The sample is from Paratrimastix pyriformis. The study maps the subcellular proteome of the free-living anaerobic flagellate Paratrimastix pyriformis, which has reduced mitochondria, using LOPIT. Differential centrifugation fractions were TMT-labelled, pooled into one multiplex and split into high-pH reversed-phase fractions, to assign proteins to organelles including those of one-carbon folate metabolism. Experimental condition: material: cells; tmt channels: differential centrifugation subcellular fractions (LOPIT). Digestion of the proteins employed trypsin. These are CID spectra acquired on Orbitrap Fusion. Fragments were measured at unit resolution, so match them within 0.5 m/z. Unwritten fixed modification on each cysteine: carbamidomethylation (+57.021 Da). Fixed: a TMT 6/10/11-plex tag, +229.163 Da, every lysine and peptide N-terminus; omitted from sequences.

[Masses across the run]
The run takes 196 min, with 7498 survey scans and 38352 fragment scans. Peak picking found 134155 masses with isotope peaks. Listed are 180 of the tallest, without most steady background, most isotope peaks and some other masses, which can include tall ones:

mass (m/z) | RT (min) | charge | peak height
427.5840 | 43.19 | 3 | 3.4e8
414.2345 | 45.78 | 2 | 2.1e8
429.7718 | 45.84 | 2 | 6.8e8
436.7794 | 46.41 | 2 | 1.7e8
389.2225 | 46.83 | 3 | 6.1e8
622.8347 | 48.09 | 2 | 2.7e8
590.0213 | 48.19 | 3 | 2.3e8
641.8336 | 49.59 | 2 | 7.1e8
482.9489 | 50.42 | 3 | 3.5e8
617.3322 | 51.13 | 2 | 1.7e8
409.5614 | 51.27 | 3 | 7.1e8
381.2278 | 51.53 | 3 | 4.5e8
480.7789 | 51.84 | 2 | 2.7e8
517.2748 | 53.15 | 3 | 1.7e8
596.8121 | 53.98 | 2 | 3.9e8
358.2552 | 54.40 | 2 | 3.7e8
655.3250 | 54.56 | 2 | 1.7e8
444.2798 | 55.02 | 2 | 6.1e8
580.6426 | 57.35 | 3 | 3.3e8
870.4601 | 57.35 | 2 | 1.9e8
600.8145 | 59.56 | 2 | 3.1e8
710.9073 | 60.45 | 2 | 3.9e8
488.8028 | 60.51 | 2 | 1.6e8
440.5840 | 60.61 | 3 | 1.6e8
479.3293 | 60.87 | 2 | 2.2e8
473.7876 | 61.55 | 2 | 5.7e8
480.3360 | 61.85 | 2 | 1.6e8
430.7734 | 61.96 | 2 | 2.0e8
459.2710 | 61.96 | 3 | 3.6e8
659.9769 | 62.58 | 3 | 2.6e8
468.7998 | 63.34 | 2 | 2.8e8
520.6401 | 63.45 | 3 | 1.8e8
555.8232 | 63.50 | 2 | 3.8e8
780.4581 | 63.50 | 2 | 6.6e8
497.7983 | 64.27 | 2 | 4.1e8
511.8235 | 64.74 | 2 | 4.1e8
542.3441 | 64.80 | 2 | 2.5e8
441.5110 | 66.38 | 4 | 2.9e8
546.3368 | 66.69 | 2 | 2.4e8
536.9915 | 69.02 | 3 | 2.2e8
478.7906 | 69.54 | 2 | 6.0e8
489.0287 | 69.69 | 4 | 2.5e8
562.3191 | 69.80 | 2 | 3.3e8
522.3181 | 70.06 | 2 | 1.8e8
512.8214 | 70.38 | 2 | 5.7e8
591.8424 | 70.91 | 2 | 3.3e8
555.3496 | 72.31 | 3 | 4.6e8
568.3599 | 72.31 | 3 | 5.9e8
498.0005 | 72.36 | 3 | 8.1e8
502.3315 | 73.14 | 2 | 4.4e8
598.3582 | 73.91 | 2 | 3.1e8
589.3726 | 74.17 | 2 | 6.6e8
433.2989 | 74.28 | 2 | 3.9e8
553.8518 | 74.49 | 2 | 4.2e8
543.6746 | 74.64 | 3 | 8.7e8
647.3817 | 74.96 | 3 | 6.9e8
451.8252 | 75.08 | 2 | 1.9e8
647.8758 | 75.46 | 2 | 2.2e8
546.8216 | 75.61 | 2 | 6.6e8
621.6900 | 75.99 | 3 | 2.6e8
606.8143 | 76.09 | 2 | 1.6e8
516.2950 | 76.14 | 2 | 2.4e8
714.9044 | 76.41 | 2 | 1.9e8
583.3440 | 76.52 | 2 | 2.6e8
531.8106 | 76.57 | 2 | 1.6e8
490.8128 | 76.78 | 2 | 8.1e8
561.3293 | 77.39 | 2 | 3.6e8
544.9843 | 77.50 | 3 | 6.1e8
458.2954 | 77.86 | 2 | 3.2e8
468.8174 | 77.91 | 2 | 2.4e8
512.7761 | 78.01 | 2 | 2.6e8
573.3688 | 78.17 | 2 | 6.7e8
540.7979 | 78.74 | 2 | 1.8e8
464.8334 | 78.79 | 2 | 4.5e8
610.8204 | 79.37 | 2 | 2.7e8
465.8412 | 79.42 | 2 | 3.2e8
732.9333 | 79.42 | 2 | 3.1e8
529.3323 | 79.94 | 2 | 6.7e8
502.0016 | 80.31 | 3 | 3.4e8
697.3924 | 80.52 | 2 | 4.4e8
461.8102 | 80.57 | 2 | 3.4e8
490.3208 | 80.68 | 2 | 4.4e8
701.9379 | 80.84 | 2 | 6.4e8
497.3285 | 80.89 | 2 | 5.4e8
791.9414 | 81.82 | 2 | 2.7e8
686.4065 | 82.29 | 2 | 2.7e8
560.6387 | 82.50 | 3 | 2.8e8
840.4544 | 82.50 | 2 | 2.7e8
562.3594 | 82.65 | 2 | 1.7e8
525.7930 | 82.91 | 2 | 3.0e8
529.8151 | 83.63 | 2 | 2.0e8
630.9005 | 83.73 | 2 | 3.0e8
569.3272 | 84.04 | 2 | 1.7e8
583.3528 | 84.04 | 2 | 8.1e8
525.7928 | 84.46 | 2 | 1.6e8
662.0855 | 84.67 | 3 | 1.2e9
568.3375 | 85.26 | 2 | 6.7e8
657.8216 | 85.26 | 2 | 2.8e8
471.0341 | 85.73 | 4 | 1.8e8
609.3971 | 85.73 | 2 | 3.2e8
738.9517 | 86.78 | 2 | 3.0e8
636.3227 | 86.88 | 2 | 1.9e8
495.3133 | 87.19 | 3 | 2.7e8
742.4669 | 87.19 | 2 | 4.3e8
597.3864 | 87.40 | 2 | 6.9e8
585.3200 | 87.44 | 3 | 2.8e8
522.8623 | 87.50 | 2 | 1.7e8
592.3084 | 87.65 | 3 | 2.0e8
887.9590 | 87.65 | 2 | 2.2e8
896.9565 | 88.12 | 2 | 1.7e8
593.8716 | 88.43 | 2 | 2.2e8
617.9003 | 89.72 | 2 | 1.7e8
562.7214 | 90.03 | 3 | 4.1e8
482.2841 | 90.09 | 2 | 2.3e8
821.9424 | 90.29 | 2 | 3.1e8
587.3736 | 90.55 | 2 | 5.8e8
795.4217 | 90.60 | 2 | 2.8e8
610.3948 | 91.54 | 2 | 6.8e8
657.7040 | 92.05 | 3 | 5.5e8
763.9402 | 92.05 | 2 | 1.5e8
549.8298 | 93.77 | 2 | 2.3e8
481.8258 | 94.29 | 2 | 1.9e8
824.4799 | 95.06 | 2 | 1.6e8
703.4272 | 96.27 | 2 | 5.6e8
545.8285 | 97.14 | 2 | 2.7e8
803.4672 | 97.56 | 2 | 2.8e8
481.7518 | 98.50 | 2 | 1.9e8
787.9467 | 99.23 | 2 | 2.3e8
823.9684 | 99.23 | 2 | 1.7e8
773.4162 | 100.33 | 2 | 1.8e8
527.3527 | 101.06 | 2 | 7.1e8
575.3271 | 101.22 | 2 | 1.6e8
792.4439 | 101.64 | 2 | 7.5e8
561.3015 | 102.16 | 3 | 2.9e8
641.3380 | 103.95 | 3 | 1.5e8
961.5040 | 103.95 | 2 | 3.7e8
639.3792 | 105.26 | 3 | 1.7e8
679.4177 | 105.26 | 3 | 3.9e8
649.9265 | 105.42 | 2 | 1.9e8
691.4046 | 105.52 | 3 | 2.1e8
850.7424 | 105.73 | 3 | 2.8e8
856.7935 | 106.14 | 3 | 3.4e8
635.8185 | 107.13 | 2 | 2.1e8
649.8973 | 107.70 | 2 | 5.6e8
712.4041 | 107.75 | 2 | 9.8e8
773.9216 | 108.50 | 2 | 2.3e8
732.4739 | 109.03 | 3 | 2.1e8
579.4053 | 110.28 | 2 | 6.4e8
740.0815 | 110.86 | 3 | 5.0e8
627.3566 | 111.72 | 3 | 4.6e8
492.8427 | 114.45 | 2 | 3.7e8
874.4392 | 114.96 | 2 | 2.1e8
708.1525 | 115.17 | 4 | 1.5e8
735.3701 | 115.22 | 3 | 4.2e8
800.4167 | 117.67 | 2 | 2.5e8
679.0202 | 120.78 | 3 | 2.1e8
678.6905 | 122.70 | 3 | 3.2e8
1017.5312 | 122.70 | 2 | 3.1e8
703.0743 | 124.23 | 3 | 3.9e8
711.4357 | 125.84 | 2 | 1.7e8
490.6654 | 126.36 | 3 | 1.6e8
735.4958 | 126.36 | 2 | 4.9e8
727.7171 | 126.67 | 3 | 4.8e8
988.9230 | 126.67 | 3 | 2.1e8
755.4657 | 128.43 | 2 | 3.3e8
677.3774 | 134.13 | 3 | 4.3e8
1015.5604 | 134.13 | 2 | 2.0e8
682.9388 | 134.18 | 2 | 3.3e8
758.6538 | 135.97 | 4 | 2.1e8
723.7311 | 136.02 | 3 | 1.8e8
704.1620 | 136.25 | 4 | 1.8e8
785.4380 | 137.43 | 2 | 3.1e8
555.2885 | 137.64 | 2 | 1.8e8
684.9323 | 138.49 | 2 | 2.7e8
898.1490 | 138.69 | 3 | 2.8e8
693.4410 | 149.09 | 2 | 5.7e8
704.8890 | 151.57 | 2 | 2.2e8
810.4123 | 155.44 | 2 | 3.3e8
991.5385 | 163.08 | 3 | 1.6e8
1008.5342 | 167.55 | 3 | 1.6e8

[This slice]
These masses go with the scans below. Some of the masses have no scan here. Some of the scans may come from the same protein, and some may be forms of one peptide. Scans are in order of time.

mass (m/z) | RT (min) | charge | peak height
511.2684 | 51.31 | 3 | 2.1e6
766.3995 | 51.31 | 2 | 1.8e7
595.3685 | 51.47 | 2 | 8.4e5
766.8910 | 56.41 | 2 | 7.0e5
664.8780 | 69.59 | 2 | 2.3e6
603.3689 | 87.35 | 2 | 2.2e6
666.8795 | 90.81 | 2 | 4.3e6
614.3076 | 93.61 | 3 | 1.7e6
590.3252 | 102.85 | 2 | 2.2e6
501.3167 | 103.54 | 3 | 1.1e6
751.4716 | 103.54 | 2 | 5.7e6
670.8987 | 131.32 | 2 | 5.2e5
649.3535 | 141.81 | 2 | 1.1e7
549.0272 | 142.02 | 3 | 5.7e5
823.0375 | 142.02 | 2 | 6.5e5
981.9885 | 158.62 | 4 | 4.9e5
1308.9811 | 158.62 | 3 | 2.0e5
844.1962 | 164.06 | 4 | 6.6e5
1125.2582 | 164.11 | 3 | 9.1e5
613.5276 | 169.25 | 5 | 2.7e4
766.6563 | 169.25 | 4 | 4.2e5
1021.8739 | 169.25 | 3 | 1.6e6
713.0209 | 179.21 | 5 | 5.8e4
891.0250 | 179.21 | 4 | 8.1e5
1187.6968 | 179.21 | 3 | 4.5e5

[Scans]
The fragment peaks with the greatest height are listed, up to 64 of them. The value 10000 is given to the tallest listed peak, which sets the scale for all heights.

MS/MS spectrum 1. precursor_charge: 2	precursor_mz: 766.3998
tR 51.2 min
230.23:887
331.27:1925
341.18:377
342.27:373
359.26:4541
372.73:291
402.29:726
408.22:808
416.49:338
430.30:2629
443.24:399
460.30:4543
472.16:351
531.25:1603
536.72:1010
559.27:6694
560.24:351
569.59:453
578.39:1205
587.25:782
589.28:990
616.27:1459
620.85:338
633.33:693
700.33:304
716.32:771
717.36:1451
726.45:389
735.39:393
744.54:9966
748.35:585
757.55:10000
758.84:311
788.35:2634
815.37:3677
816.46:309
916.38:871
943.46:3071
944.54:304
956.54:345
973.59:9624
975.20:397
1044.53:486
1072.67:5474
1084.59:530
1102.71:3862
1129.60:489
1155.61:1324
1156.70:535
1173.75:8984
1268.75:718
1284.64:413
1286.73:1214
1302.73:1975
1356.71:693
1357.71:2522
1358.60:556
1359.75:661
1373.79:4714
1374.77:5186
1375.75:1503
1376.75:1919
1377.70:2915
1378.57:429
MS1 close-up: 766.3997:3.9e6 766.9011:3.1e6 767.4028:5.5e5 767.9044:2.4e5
Likeliest peptide: EAEGQAQETLAR, probability 99%
Labelled peaks: {"460.30": "y4", "589.28": "y5", "717.36": "y6", "788.35": "y7", "916.38": "y8", "973.59": "y9", "1102.71": "y10", "1173.75": "y11", "430.30": "b2", "559.27": "b3", "616.27": "b4", "744.54": "b5", "815.37": "b6", "943.46": "b7", "1072.67": "b8", "1286.73": "b10", "1357.71": "b11", "341.18": "y3-H2O", "443.24": "y4-NH3", "700.33": "y6-NH3", "956.54": "y9-NH3", "1084.59": "y10-H2O", "578.39": "y11-H2O++", "726.45": "b5-H2O", "1268.75": "b10-H2O", "331.27": "a1", "402.29": "a2", "531.25": "a3", "716.32": "a5", "1044.53": "a8", "359.26": "y3 or b1", "1155.61": "b9-H2O or y11-H2O", "757.55": "prec-H2O++", "560.24": "b3 M+1", "816.46": "b6 M+1", "944.54": "b7 M+1", "1358.60": "b11 M+1"}

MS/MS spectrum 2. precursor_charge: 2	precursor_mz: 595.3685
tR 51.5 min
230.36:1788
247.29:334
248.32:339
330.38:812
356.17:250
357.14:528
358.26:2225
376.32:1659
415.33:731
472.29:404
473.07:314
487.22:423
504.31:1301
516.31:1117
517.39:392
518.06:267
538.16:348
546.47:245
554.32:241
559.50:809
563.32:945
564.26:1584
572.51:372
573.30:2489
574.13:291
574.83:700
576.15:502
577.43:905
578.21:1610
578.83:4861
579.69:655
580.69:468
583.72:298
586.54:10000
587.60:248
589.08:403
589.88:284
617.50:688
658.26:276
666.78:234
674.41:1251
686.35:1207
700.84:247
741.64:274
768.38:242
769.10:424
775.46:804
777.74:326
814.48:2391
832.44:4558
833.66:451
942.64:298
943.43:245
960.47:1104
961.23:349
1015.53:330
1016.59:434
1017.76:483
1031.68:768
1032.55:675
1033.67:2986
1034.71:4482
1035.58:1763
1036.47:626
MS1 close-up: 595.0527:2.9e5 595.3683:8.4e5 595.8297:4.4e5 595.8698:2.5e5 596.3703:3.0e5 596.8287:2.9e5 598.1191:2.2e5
Likeliest peptide: QGTGLQK, probability 99%
Labelled peaks: {"376.32": "y1", "504.31": "y2", "617.50": "y3", "674.41": "y4", "775.46": "y5", "832.44": "y6", "415.33": "b2", "516.31": "b3", "573.30": "b4", "686.35": "b5", "814.48": "b6", "487.22": "y2-NH3", "358.26": "b1 or y1-H2O", "586.54": "prec-H2O++", "517.39": "b3 M+1", "574.13": "b4 M+1"}

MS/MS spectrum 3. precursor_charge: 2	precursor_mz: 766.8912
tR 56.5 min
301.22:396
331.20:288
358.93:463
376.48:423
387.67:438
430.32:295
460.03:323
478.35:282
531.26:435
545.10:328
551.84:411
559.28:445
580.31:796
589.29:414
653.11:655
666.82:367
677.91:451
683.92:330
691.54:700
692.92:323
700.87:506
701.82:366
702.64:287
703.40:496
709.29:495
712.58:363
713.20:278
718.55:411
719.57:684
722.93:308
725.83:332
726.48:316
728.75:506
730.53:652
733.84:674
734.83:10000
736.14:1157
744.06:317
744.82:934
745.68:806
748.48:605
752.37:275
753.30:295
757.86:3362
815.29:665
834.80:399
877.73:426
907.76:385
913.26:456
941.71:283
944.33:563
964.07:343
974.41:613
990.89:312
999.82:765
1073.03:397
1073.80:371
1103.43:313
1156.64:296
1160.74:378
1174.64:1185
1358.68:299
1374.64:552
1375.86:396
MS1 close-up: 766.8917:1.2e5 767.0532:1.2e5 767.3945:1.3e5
Compared with scan 1, this peptide measures about 0.98 Da heavier. Shared peaks include that scan's b2, b3, b6 and y5.
Likeliest peptide: EAEGQAQ(+0.98)ETLAR, probability 98%
Labelled peaks: {"589.29": "y5", "974.41": "y9", "1103.43": "y10", "430.32": "b2", "559.28": "b3", "815.29": "b6", "944.33": "b7", "1358.68": "b11", "331.20": "a1", "531.26": "a3", "1174.64": "y11 or b9", "757.86": "prec-H2O++"}

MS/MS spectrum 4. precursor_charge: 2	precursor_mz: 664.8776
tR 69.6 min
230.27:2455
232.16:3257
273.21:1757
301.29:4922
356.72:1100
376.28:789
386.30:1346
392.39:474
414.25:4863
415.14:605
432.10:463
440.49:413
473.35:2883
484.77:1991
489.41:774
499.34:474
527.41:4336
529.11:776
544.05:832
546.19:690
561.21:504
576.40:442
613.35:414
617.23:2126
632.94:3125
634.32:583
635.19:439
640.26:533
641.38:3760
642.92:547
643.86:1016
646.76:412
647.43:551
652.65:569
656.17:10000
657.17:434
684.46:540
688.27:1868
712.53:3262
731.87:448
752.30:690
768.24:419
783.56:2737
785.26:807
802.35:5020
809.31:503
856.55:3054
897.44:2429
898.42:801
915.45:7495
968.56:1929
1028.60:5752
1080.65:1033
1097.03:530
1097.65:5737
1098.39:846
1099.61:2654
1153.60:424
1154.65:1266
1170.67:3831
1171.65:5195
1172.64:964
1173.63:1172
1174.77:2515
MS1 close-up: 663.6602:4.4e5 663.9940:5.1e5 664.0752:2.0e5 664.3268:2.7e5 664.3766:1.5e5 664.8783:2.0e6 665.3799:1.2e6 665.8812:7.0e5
Likeliest peptide: AILNAANAEGR, probability 99%
Labelled peaks: {"232.16": "y2", "432.10": "y4", "546.19": "y5", "617.23": "y6", "688.27": "y7", "802.35": "y8", "915.45": "y9", "1028.60": "y10", "301.29": "b1", "414.25": "b2", "527.41": "b3", "641.38": "b4", "712.53": "b5", "783.56": "b6", "968.56": "b8", "1097.65": "b9", "1154.65": "b10", "785.26": "y8-NH3", "1080.65": "b9-NH3", "273.21": "a1", "386.30": "a2", "499.34": "a3", "613.35": "a4", "684.46": "a5", "897.44": "b7 or y9-H2O", "656.17": "prec-H2O++"}

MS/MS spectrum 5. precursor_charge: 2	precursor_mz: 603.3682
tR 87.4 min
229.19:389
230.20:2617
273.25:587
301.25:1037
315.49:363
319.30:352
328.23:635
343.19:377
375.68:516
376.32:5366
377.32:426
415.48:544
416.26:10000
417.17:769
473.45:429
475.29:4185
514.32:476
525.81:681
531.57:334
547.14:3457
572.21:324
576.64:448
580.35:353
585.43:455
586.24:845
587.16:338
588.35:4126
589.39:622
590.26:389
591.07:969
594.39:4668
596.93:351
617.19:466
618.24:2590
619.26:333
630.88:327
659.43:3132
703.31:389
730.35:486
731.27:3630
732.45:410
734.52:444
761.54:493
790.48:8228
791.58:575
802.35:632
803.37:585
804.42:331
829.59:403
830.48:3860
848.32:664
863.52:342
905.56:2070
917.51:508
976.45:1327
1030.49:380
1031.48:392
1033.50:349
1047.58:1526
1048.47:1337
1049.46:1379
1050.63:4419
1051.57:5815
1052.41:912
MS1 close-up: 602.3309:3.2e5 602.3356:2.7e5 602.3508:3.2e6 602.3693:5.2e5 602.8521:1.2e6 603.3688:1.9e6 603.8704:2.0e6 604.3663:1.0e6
Likeliest peptide: ADMALVK, probability 99%
Labelled peaks: {"376.32": "y1", "475.29": "y2", "588.35": "y3", "659.43": "y4", "790.48": "y5", "905.56": "y6", "301.25": "b1", "416.26": "b2", "547.14": "b3", "618.24": "b4", "731.27": "b5", "830.48": "b6", "273.25": "a1", "594.39": "prec-H2O++", "377.32": "y1 M+1", "417.17": "b2 M+1", "589.39": "y3 M+1", "619.26": "b4 M+1", "732.45": "b5 M+1", "791.58": "y5 M+1"}

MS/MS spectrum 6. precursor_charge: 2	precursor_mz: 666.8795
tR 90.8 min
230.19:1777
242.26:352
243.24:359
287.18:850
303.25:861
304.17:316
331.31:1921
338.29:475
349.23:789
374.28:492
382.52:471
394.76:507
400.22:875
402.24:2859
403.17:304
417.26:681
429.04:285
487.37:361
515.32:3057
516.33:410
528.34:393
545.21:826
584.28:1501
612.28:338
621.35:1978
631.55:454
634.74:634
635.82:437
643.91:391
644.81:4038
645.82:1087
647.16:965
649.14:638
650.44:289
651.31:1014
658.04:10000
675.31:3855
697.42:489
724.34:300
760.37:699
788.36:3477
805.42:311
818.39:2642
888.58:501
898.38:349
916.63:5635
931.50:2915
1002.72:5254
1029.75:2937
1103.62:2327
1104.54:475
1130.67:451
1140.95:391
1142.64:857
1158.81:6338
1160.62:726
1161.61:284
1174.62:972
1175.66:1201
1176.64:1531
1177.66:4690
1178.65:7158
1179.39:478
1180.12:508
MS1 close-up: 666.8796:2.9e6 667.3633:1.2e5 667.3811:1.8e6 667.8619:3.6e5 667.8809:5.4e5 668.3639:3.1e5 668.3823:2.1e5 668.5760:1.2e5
Likeliest peptide: TALCIQLER, probability 99%
Labelled peaks: {"417.26": "y3", "545.21": "y4", "818.39": "y6", "931.50": "y7", "1002.72": "y8", "331.31": "b1", "402.24": "b2", "515.32": "b3", "675.31": "b4", "788.36": "b5", "916.63": "b6", "1029.75": "b7", "1158.81": "b8", "287.18": "y2-NH3", "400.22": "y3-NH3", "528.34": "y4-NH3", "898.38": "b6-H2O", "303.25": "a1", "374.28": "a2", "487.37": "a3", "888.58": "a6", "1130.67": "a8", "658.04": "prec-H2O++", "403.17": "b2 M+1", "516.33": "b3 M+1"}

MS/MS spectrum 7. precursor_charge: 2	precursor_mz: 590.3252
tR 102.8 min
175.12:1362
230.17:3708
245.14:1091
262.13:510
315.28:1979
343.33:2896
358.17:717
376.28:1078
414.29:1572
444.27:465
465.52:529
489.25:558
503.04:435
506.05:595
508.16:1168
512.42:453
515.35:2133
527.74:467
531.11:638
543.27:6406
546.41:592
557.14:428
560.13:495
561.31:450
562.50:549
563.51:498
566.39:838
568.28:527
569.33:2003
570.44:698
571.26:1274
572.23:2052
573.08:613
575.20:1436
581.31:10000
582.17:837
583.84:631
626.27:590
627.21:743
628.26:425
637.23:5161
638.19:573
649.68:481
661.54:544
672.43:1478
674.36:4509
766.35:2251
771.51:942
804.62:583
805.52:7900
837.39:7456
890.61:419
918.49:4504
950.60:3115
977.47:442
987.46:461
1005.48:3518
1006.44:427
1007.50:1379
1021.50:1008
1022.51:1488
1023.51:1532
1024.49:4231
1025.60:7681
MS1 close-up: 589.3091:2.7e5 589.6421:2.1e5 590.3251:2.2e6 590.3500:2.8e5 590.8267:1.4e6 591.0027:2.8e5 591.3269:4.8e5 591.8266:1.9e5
Likeliest peptide: LAEMMLSR, probability 99%
Labelled peaks: {"175.12": "y1", "262.13": "y2", "637.23": "y5", "766.35": "y6", "837.39": "y7", "343.33": "b1", "414.29": "b2", "543.27": "b3", "674.36": "b4", "805.52": "b5", "918.49": "b6", "1005.48": "b7", "245.14": "y2-NH3", "358.17": "y3-NH3", "489.25": "y4-NH3", "987.46": "b7-H2O", "315.28": "a1", "515.35": "a3", "581.31": "prec-H2O++", "638.19": "y5 M+1", "1006.44": "b7 M+1"}

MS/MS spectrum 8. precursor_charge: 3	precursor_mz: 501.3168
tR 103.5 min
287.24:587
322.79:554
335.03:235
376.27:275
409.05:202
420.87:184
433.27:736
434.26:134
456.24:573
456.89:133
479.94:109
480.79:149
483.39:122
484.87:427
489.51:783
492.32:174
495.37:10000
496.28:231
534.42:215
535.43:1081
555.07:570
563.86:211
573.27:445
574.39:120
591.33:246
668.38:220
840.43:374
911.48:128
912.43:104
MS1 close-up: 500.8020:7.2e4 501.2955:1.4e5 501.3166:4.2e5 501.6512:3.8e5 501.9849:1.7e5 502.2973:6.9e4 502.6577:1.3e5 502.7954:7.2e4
Likeliest peptide: VIIIGDAGTGK, probability 99%
Labelled peaks: {"376.27": "y1", "433.27": "y2", "534.42": "y3", "591.33": "y4", "668.38": "b4", "840.43": "b6", "911.48": "b7", "456.24": "b7++", "484.87": "b8++", "535.43": "b9++", "563.86": "b10++", "573.27": "y4-H2O", "322.79": "y5-H2O++", "495.37": "prec-H2O+++", "434.26": "y2 M+1", "574.39": "y4-H2O M+1"}

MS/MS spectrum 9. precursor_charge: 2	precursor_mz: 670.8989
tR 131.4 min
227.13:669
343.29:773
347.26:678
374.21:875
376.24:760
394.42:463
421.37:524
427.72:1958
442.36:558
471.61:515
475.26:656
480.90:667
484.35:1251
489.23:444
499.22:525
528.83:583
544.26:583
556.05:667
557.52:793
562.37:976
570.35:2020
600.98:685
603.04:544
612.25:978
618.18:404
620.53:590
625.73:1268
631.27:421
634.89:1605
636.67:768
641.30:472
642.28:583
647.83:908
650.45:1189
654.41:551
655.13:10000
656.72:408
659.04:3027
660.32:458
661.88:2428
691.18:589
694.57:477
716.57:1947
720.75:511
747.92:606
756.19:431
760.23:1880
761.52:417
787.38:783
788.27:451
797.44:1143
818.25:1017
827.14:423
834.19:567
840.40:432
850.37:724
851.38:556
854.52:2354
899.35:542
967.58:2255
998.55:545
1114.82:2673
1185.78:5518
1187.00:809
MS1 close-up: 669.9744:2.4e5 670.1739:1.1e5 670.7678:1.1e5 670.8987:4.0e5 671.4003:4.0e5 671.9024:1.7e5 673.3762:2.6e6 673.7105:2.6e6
Likeliest peptide: LVGAVQGLFAH, probability 99%
Labelled peaks: {"227.13": "y2", "374.21": "y3", "544.26": "y5", "998.55": "y10", "343.29": "b1", "442.36": "b2", "570.35": "b4", "797.44": "b6", "854.52": "b7", "967.58": "b8", "1114.82": "b9", "1185.78": "b10", "661.88": "prec-H2O++"}

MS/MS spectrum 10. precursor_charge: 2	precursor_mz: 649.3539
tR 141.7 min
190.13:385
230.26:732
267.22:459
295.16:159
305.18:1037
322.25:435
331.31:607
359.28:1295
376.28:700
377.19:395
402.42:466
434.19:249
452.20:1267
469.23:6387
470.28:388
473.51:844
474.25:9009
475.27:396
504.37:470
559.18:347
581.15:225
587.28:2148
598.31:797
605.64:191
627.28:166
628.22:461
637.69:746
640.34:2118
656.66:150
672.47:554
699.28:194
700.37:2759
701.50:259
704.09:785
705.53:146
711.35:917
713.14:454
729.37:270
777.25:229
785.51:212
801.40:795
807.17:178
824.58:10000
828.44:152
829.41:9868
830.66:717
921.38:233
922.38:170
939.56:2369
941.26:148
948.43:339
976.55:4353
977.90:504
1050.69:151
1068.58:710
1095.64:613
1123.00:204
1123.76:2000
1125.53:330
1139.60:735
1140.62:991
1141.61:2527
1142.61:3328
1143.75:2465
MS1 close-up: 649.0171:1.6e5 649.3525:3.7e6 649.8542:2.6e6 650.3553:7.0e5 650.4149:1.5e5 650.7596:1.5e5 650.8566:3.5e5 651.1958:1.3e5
Likeliest peptide: EDLLEFFR, probability 99%
Labelled peaks: {"322.25": "y2", "469.23": "y3", "598.31": "y4", "711.35": "y5", "824.58": "y6", "939.56": "y7", "359.28": "b1", "474.25": "b2", "587.28": "b3", "700.37": "b4", "829.41": "b5", "976.55": "b6", "1123.76": "b7", "305.18": "y2-NH3", "452.20": "y3-NH3", "331.31": "a1", "672.47": "a4", "1095.64": "a7", "640.34": "prec-H2O++", "475.27": "b2 M+1", "701.50": "b4 M+1"}

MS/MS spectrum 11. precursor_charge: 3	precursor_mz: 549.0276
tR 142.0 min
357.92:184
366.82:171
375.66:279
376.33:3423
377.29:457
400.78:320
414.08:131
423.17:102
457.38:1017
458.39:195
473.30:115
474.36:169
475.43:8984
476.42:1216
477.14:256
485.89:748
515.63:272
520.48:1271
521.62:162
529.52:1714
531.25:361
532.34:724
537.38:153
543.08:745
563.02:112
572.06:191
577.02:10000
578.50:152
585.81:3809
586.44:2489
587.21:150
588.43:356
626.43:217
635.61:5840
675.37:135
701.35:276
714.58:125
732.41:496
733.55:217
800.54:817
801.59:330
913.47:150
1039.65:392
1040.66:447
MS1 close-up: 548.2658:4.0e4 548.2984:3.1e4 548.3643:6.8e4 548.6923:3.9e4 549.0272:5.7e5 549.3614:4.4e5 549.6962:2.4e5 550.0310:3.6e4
Likeliest peptide: LTSLGVIGSLVK, probability 99%
Labelled peaks: {"376.33": "y1", "475.43": "y2", "588.43": "y3", "732.41": "y5", "531.25": "b3", "701.35": "b5", "800.54": "b6", "400.78": "b6++", "485.89": "b8++", "529.52": "b9++", "585.81": "b10++", "635.61": "b11++", "1039.65": "b9-H2O", "520.48": "b9-H2O++", "577.02": "b10-H2O++", "457.38": "b7++ or y2-H2O", "543.08": "prec-H2O+++", "377.29": "y1 M+1", "476.42": "y2 M+1", "733.55": "y5 M+1", "801.59": "b6 M+1"}

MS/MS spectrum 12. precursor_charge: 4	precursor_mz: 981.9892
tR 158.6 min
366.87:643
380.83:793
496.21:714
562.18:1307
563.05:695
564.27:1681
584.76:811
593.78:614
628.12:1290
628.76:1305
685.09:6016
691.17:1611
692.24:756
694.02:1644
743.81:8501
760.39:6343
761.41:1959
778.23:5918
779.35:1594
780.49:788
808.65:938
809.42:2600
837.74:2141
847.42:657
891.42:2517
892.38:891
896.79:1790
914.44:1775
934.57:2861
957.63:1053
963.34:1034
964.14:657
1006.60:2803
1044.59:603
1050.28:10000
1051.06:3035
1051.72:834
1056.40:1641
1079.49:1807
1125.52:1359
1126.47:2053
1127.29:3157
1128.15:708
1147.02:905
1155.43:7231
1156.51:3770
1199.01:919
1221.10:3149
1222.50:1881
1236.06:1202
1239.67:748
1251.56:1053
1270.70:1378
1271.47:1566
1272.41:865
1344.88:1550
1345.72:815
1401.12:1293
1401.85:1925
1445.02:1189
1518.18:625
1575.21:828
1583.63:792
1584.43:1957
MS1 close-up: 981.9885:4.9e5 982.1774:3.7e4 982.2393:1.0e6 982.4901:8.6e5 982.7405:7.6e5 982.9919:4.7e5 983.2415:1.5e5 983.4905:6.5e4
Likeliest peptide: GYNPVPESISLVMGPDGRPSGEAFISFLSENDASR, probability 90%
Labelled peaks: {"562.18": "y5", "691.17": "y6", "778.23": "y7", "891.42": "y8", "1125.52": "y10", "1126.47": "y21++", "1155.43": "y22++", "847.42": "y24+++", "1583.63": "y30++", "564.27": "b3", "760.39": "b5", "593.78": "b9++", "1050.28": "b18++", "1401.12": "b25++", "1518.18": "b27++", "692.24": "y6 M+1", "761.41": "b5 M+1", "779.35": "y7 M+1", "892.38": "y8 M+1"}

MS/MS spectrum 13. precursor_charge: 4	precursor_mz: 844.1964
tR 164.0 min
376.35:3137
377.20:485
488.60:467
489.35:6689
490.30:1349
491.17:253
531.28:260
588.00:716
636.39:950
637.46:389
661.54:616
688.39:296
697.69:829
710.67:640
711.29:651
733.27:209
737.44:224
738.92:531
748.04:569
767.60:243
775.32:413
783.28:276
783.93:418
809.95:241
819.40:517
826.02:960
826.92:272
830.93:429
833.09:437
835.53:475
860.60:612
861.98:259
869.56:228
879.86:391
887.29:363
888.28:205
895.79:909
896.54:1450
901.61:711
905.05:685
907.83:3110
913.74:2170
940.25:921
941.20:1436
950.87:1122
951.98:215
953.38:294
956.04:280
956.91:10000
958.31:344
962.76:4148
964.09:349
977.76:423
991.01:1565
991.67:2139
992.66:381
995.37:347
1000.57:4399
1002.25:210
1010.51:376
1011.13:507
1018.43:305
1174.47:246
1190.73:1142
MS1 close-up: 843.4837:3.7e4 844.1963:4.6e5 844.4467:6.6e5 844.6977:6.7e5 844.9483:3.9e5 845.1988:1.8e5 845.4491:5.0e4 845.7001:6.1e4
Likeliest peptide: FAQENELLFVETSAATGQNVEETFLK, probability 99%
Labelled peaks: {"376.35": "y1", "489.35": "y2", "636.39": "y3", "737.44": "y4", "697.69": "y10++", "819.40": "b5", "1174.47": "b8", "826.02": "b12++", "940.25": "b15++", "991.01": "b16++", "490.30": "y2 M+1", "637.46": "y3 M+1"}

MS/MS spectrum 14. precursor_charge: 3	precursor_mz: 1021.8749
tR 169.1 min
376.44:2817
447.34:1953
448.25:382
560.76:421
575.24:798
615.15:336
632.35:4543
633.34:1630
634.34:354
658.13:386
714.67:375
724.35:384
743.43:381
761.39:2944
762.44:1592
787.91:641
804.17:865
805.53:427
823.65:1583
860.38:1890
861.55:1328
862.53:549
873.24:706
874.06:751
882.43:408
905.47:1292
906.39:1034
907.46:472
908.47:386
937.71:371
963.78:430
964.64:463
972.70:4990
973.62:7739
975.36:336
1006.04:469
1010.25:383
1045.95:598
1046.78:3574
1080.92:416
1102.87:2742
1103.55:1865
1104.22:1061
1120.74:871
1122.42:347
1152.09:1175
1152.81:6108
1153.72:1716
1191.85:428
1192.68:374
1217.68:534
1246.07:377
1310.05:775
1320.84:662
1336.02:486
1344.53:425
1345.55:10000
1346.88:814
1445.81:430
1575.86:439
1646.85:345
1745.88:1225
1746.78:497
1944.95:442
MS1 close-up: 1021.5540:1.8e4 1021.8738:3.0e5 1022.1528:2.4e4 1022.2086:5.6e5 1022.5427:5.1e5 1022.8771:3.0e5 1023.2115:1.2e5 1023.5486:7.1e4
Likeliest peptide: SPNEFTPDNTLEAVQAFLVEGQAK, probability 99%
Labelled peaks: {"376.44": "y1", "447.34": "y2", "575.24": "y3", "632.35": "y4", "761.39": "y5", "860.38": "y6", "973.62": "y7", "1120.74": "y8", "560.76": "y8++", "1191.85": "y9", "804.17": "b5", "905.47": "b6", "1445.81": "b11", "787.91": "b12++", "823.65": "b13++", "873.24": "b14++", "972.70": "b16++", "1045.95": "b17++", "1102.87": "b18++", "1152.09": "b19++", "743.43": "y5-H2O", "1103.55": "y8-NH3", "448.25": "y2 M+1", "633.34": "y4 M+1", "762.44": "y5 M+1", "861.55": "y6 M+1", "1192.68": "y9 M+1"}

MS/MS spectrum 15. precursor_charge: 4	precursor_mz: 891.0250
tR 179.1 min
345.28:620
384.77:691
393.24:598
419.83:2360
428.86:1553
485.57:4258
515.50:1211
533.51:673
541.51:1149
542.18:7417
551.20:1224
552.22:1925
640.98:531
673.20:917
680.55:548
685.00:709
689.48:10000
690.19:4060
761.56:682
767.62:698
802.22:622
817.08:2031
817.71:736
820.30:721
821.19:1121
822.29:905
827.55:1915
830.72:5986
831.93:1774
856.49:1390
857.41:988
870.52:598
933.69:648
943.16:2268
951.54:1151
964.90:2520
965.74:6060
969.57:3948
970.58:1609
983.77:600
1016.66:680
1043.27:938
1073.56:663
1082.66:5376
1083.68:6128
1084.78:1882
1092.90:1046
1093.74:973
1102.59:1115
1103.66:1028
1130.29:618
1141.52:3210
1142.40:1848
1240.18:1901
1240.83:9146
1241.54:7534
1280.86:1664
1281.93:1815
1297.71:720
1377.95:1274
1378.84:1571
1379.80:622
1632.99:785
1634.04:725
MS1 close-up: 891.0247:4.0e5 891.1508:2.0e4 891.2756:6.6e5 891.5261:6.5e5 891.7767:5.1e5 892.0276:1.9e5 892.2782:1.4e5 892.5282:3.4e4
Likeliest peptide: GLGLNTALLPTPVGVPTAPGQPPSLLQNIGLGLR, probability 90%
Labelled peaks: {"345.28": "y3", "515.50": "y5", "870.52": "y8", "983.77": "y9", "830.72": "y16++", "964.90": "y19++", "1043.27": "y21++", "1240.18": "y25++", "393.24": "b6++", "856.49": "b7", "428.86": "b7++", "969.57": "b8", "485.57": "b8++", "1082.66": "b9", "1632.99": "b15", "817.08": "b15++", "689.48": "y13++ or b12++", "951.54": "b18++ or b8-H2O", "1083.68": "b21-H2O++ or y22-H2O++", "1092.90": "y22++ or b21++", "1141.52": "y23++ or b22++", "1280.86": "y12 or b11", "1377.95": "b12 or y13", "857.41": "b7 M+1", "970.58": "b8 M+1", "1634.04": "b15 M+1"}

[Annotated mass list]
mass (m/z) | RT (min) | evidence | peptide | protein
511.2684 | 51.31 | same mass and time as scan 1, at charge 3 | EAEGQAQETLAR | SPFH/Band 7/PHB domain protein (A0ABQ8UFV8)
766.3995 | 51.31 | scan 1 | EAEGQAQETLAR | SPFH/Band 7/PHB domain protein (A0ABQ8UFV8)
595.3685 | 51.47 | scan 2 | QGTGLQK | Epithelial splicing regulatory protein 2 (A0ABQ8UNQ8)
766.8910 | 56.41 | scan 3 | EAEGQAQ(+0.98)ETLAR | SPFH/Band 7/PHB domain protein (A0ABQ8UFV8)
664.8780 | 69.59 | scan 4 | AILNAANAEGR | SPFH/Band 7/PHB domain protein (A0ABQ8UFV8)
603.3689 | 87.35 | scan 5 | ADMALVK | N-alpha-acetyltransferase 25 (A0ABQ8UIZ6)
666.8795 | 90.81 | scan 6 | TALCIQLER | N-alpha-acetyltransferase 25 (A0ABQ8UIZ6)
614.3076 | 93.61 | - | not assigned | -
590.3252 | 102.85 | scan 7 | LAEMMLSR | N-alpha-acetyltransferase 25 (A0ABQ8UIZ6)
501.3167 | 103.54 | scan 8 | VIIIGDAGTGK | Ras-related protein Rab-4B (A0ABQ8UA74)
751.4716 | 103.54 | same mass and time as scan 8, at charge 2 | VIIIGDAGTGK | Ras-related protein Rab-4B (A0ABQ8UA74)
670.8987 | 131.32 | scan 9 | LVGAVQGLFAH | N-alpha-acetyltransferase 25 (A0ABQ8UIZ6)
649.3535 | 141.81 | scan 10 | EDLLEFFR | Epithelial splicing regulatory protein 2 (A0ABQ8UNQ8)
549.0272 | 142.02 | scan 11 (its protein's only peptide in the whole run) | LTSLGVIGSLVK | CCR4-NOT transcription complex subunit 9 (A0ABQ8UEQ3) (rests on one peptide)
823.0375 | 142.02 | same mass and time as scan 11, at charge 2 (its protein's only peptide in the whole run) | LTSLGVIGSLVK | CCR4-NOT transcription complex subunit 9 (A0ABQ8UEQ3) (rests on one peptide)
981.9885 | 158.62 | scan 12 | GYNPVPESISLVMGPDGRPSGEAFISFLSENDASR | Epithelial splicing regulatory protein 2 (A0ABQ8UNQ8)
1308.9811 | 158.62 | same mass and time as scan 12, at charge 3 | GYNPVPESISLVMGPDGRPSGEAFISFLSENDASR | Epithelial splicing regulatory protein 2 (A0ABQ8UNQ8)
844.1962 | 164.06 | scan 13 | FAQENELLFVETSAATGQNVEETFLK | Ras-related protein Rab-4B (A0ABQ8UA74)
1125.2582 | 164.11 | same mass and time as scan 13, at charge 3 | FAQENELLFVETSAATGQNVEETFLK | Ras-related protein Rab-4B (A0ABQ8UA74)
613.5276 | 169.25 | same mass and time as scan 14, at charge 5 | SPNEFTPDNTLEAVQAFLVEGQAK | N-alpha-acetyltransferase 25 (A0ABQ8UIZ6)
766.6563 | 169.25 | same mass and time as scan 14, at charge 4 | SPNEFTPDNTLEAVQAFLVEGQAK | N-alpha-acetyltransferase 25 (A0ABQ8UIZ6)
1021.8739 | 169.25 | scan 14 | SPNEFTPDNTLEAVQAFLVEGQAK | N-alpha-acetyltransferase 25 (A0ABQ8UIZ6)
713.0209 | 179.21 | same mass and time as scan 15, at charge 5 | GLGLNTALLPTPVGVPTAPGQPPSLLQNIGLGLR | SPFH/Band 7/PHB domain protein (A0ABQ8UFV8)
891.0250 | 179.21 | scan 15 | GLGLNTALLPTPVGVPTAPGQPPSLLQNIGLGLR | SPFH/Band 7/PHB domain protein (A0ABQ8UFV8)
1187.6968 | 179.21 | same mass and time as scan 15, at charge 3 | GLGLNTALLPTPVGVPTAPGQPPSLLQNIGLGLR | SPFH/Band 7/PHB domain protein (A0ABQ8UFV8)

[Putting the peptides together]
- Scans 1, 3, 4 and 15: 3 peptides of SPFH/Band 7/PHB domain protein (PAPYR_7212, A0ABQ8UFV8). These scans cover residues 268-279, 286-296 and 352-385 of its 393 residues.
- Scans 2, 10 and 12: 3 peptides of Epithelial splicing regulatory protein 2 (PAPYR_3049, A0ABQ8UNQ8). These scans cover residues 198-204 and 692-734 of its 754 residues.
- Scans 5, 6, 7, 9 and 14: 5 peptides of N-alpha-acetyltransferase 25 (PAPYR_5013, A0ABQ8UIZ6). These scans cover residues 166-173, 321-344, 413-421, 802-808 and 1071-1081 of its 1157 residues.
- Scans 8 and 13: 2 peptides of Ras-related protein Rab-4B (PAPYR_10434, A0ABQ8UA74). These scans cover residues 11-21 and 139-164 of its 236 residues.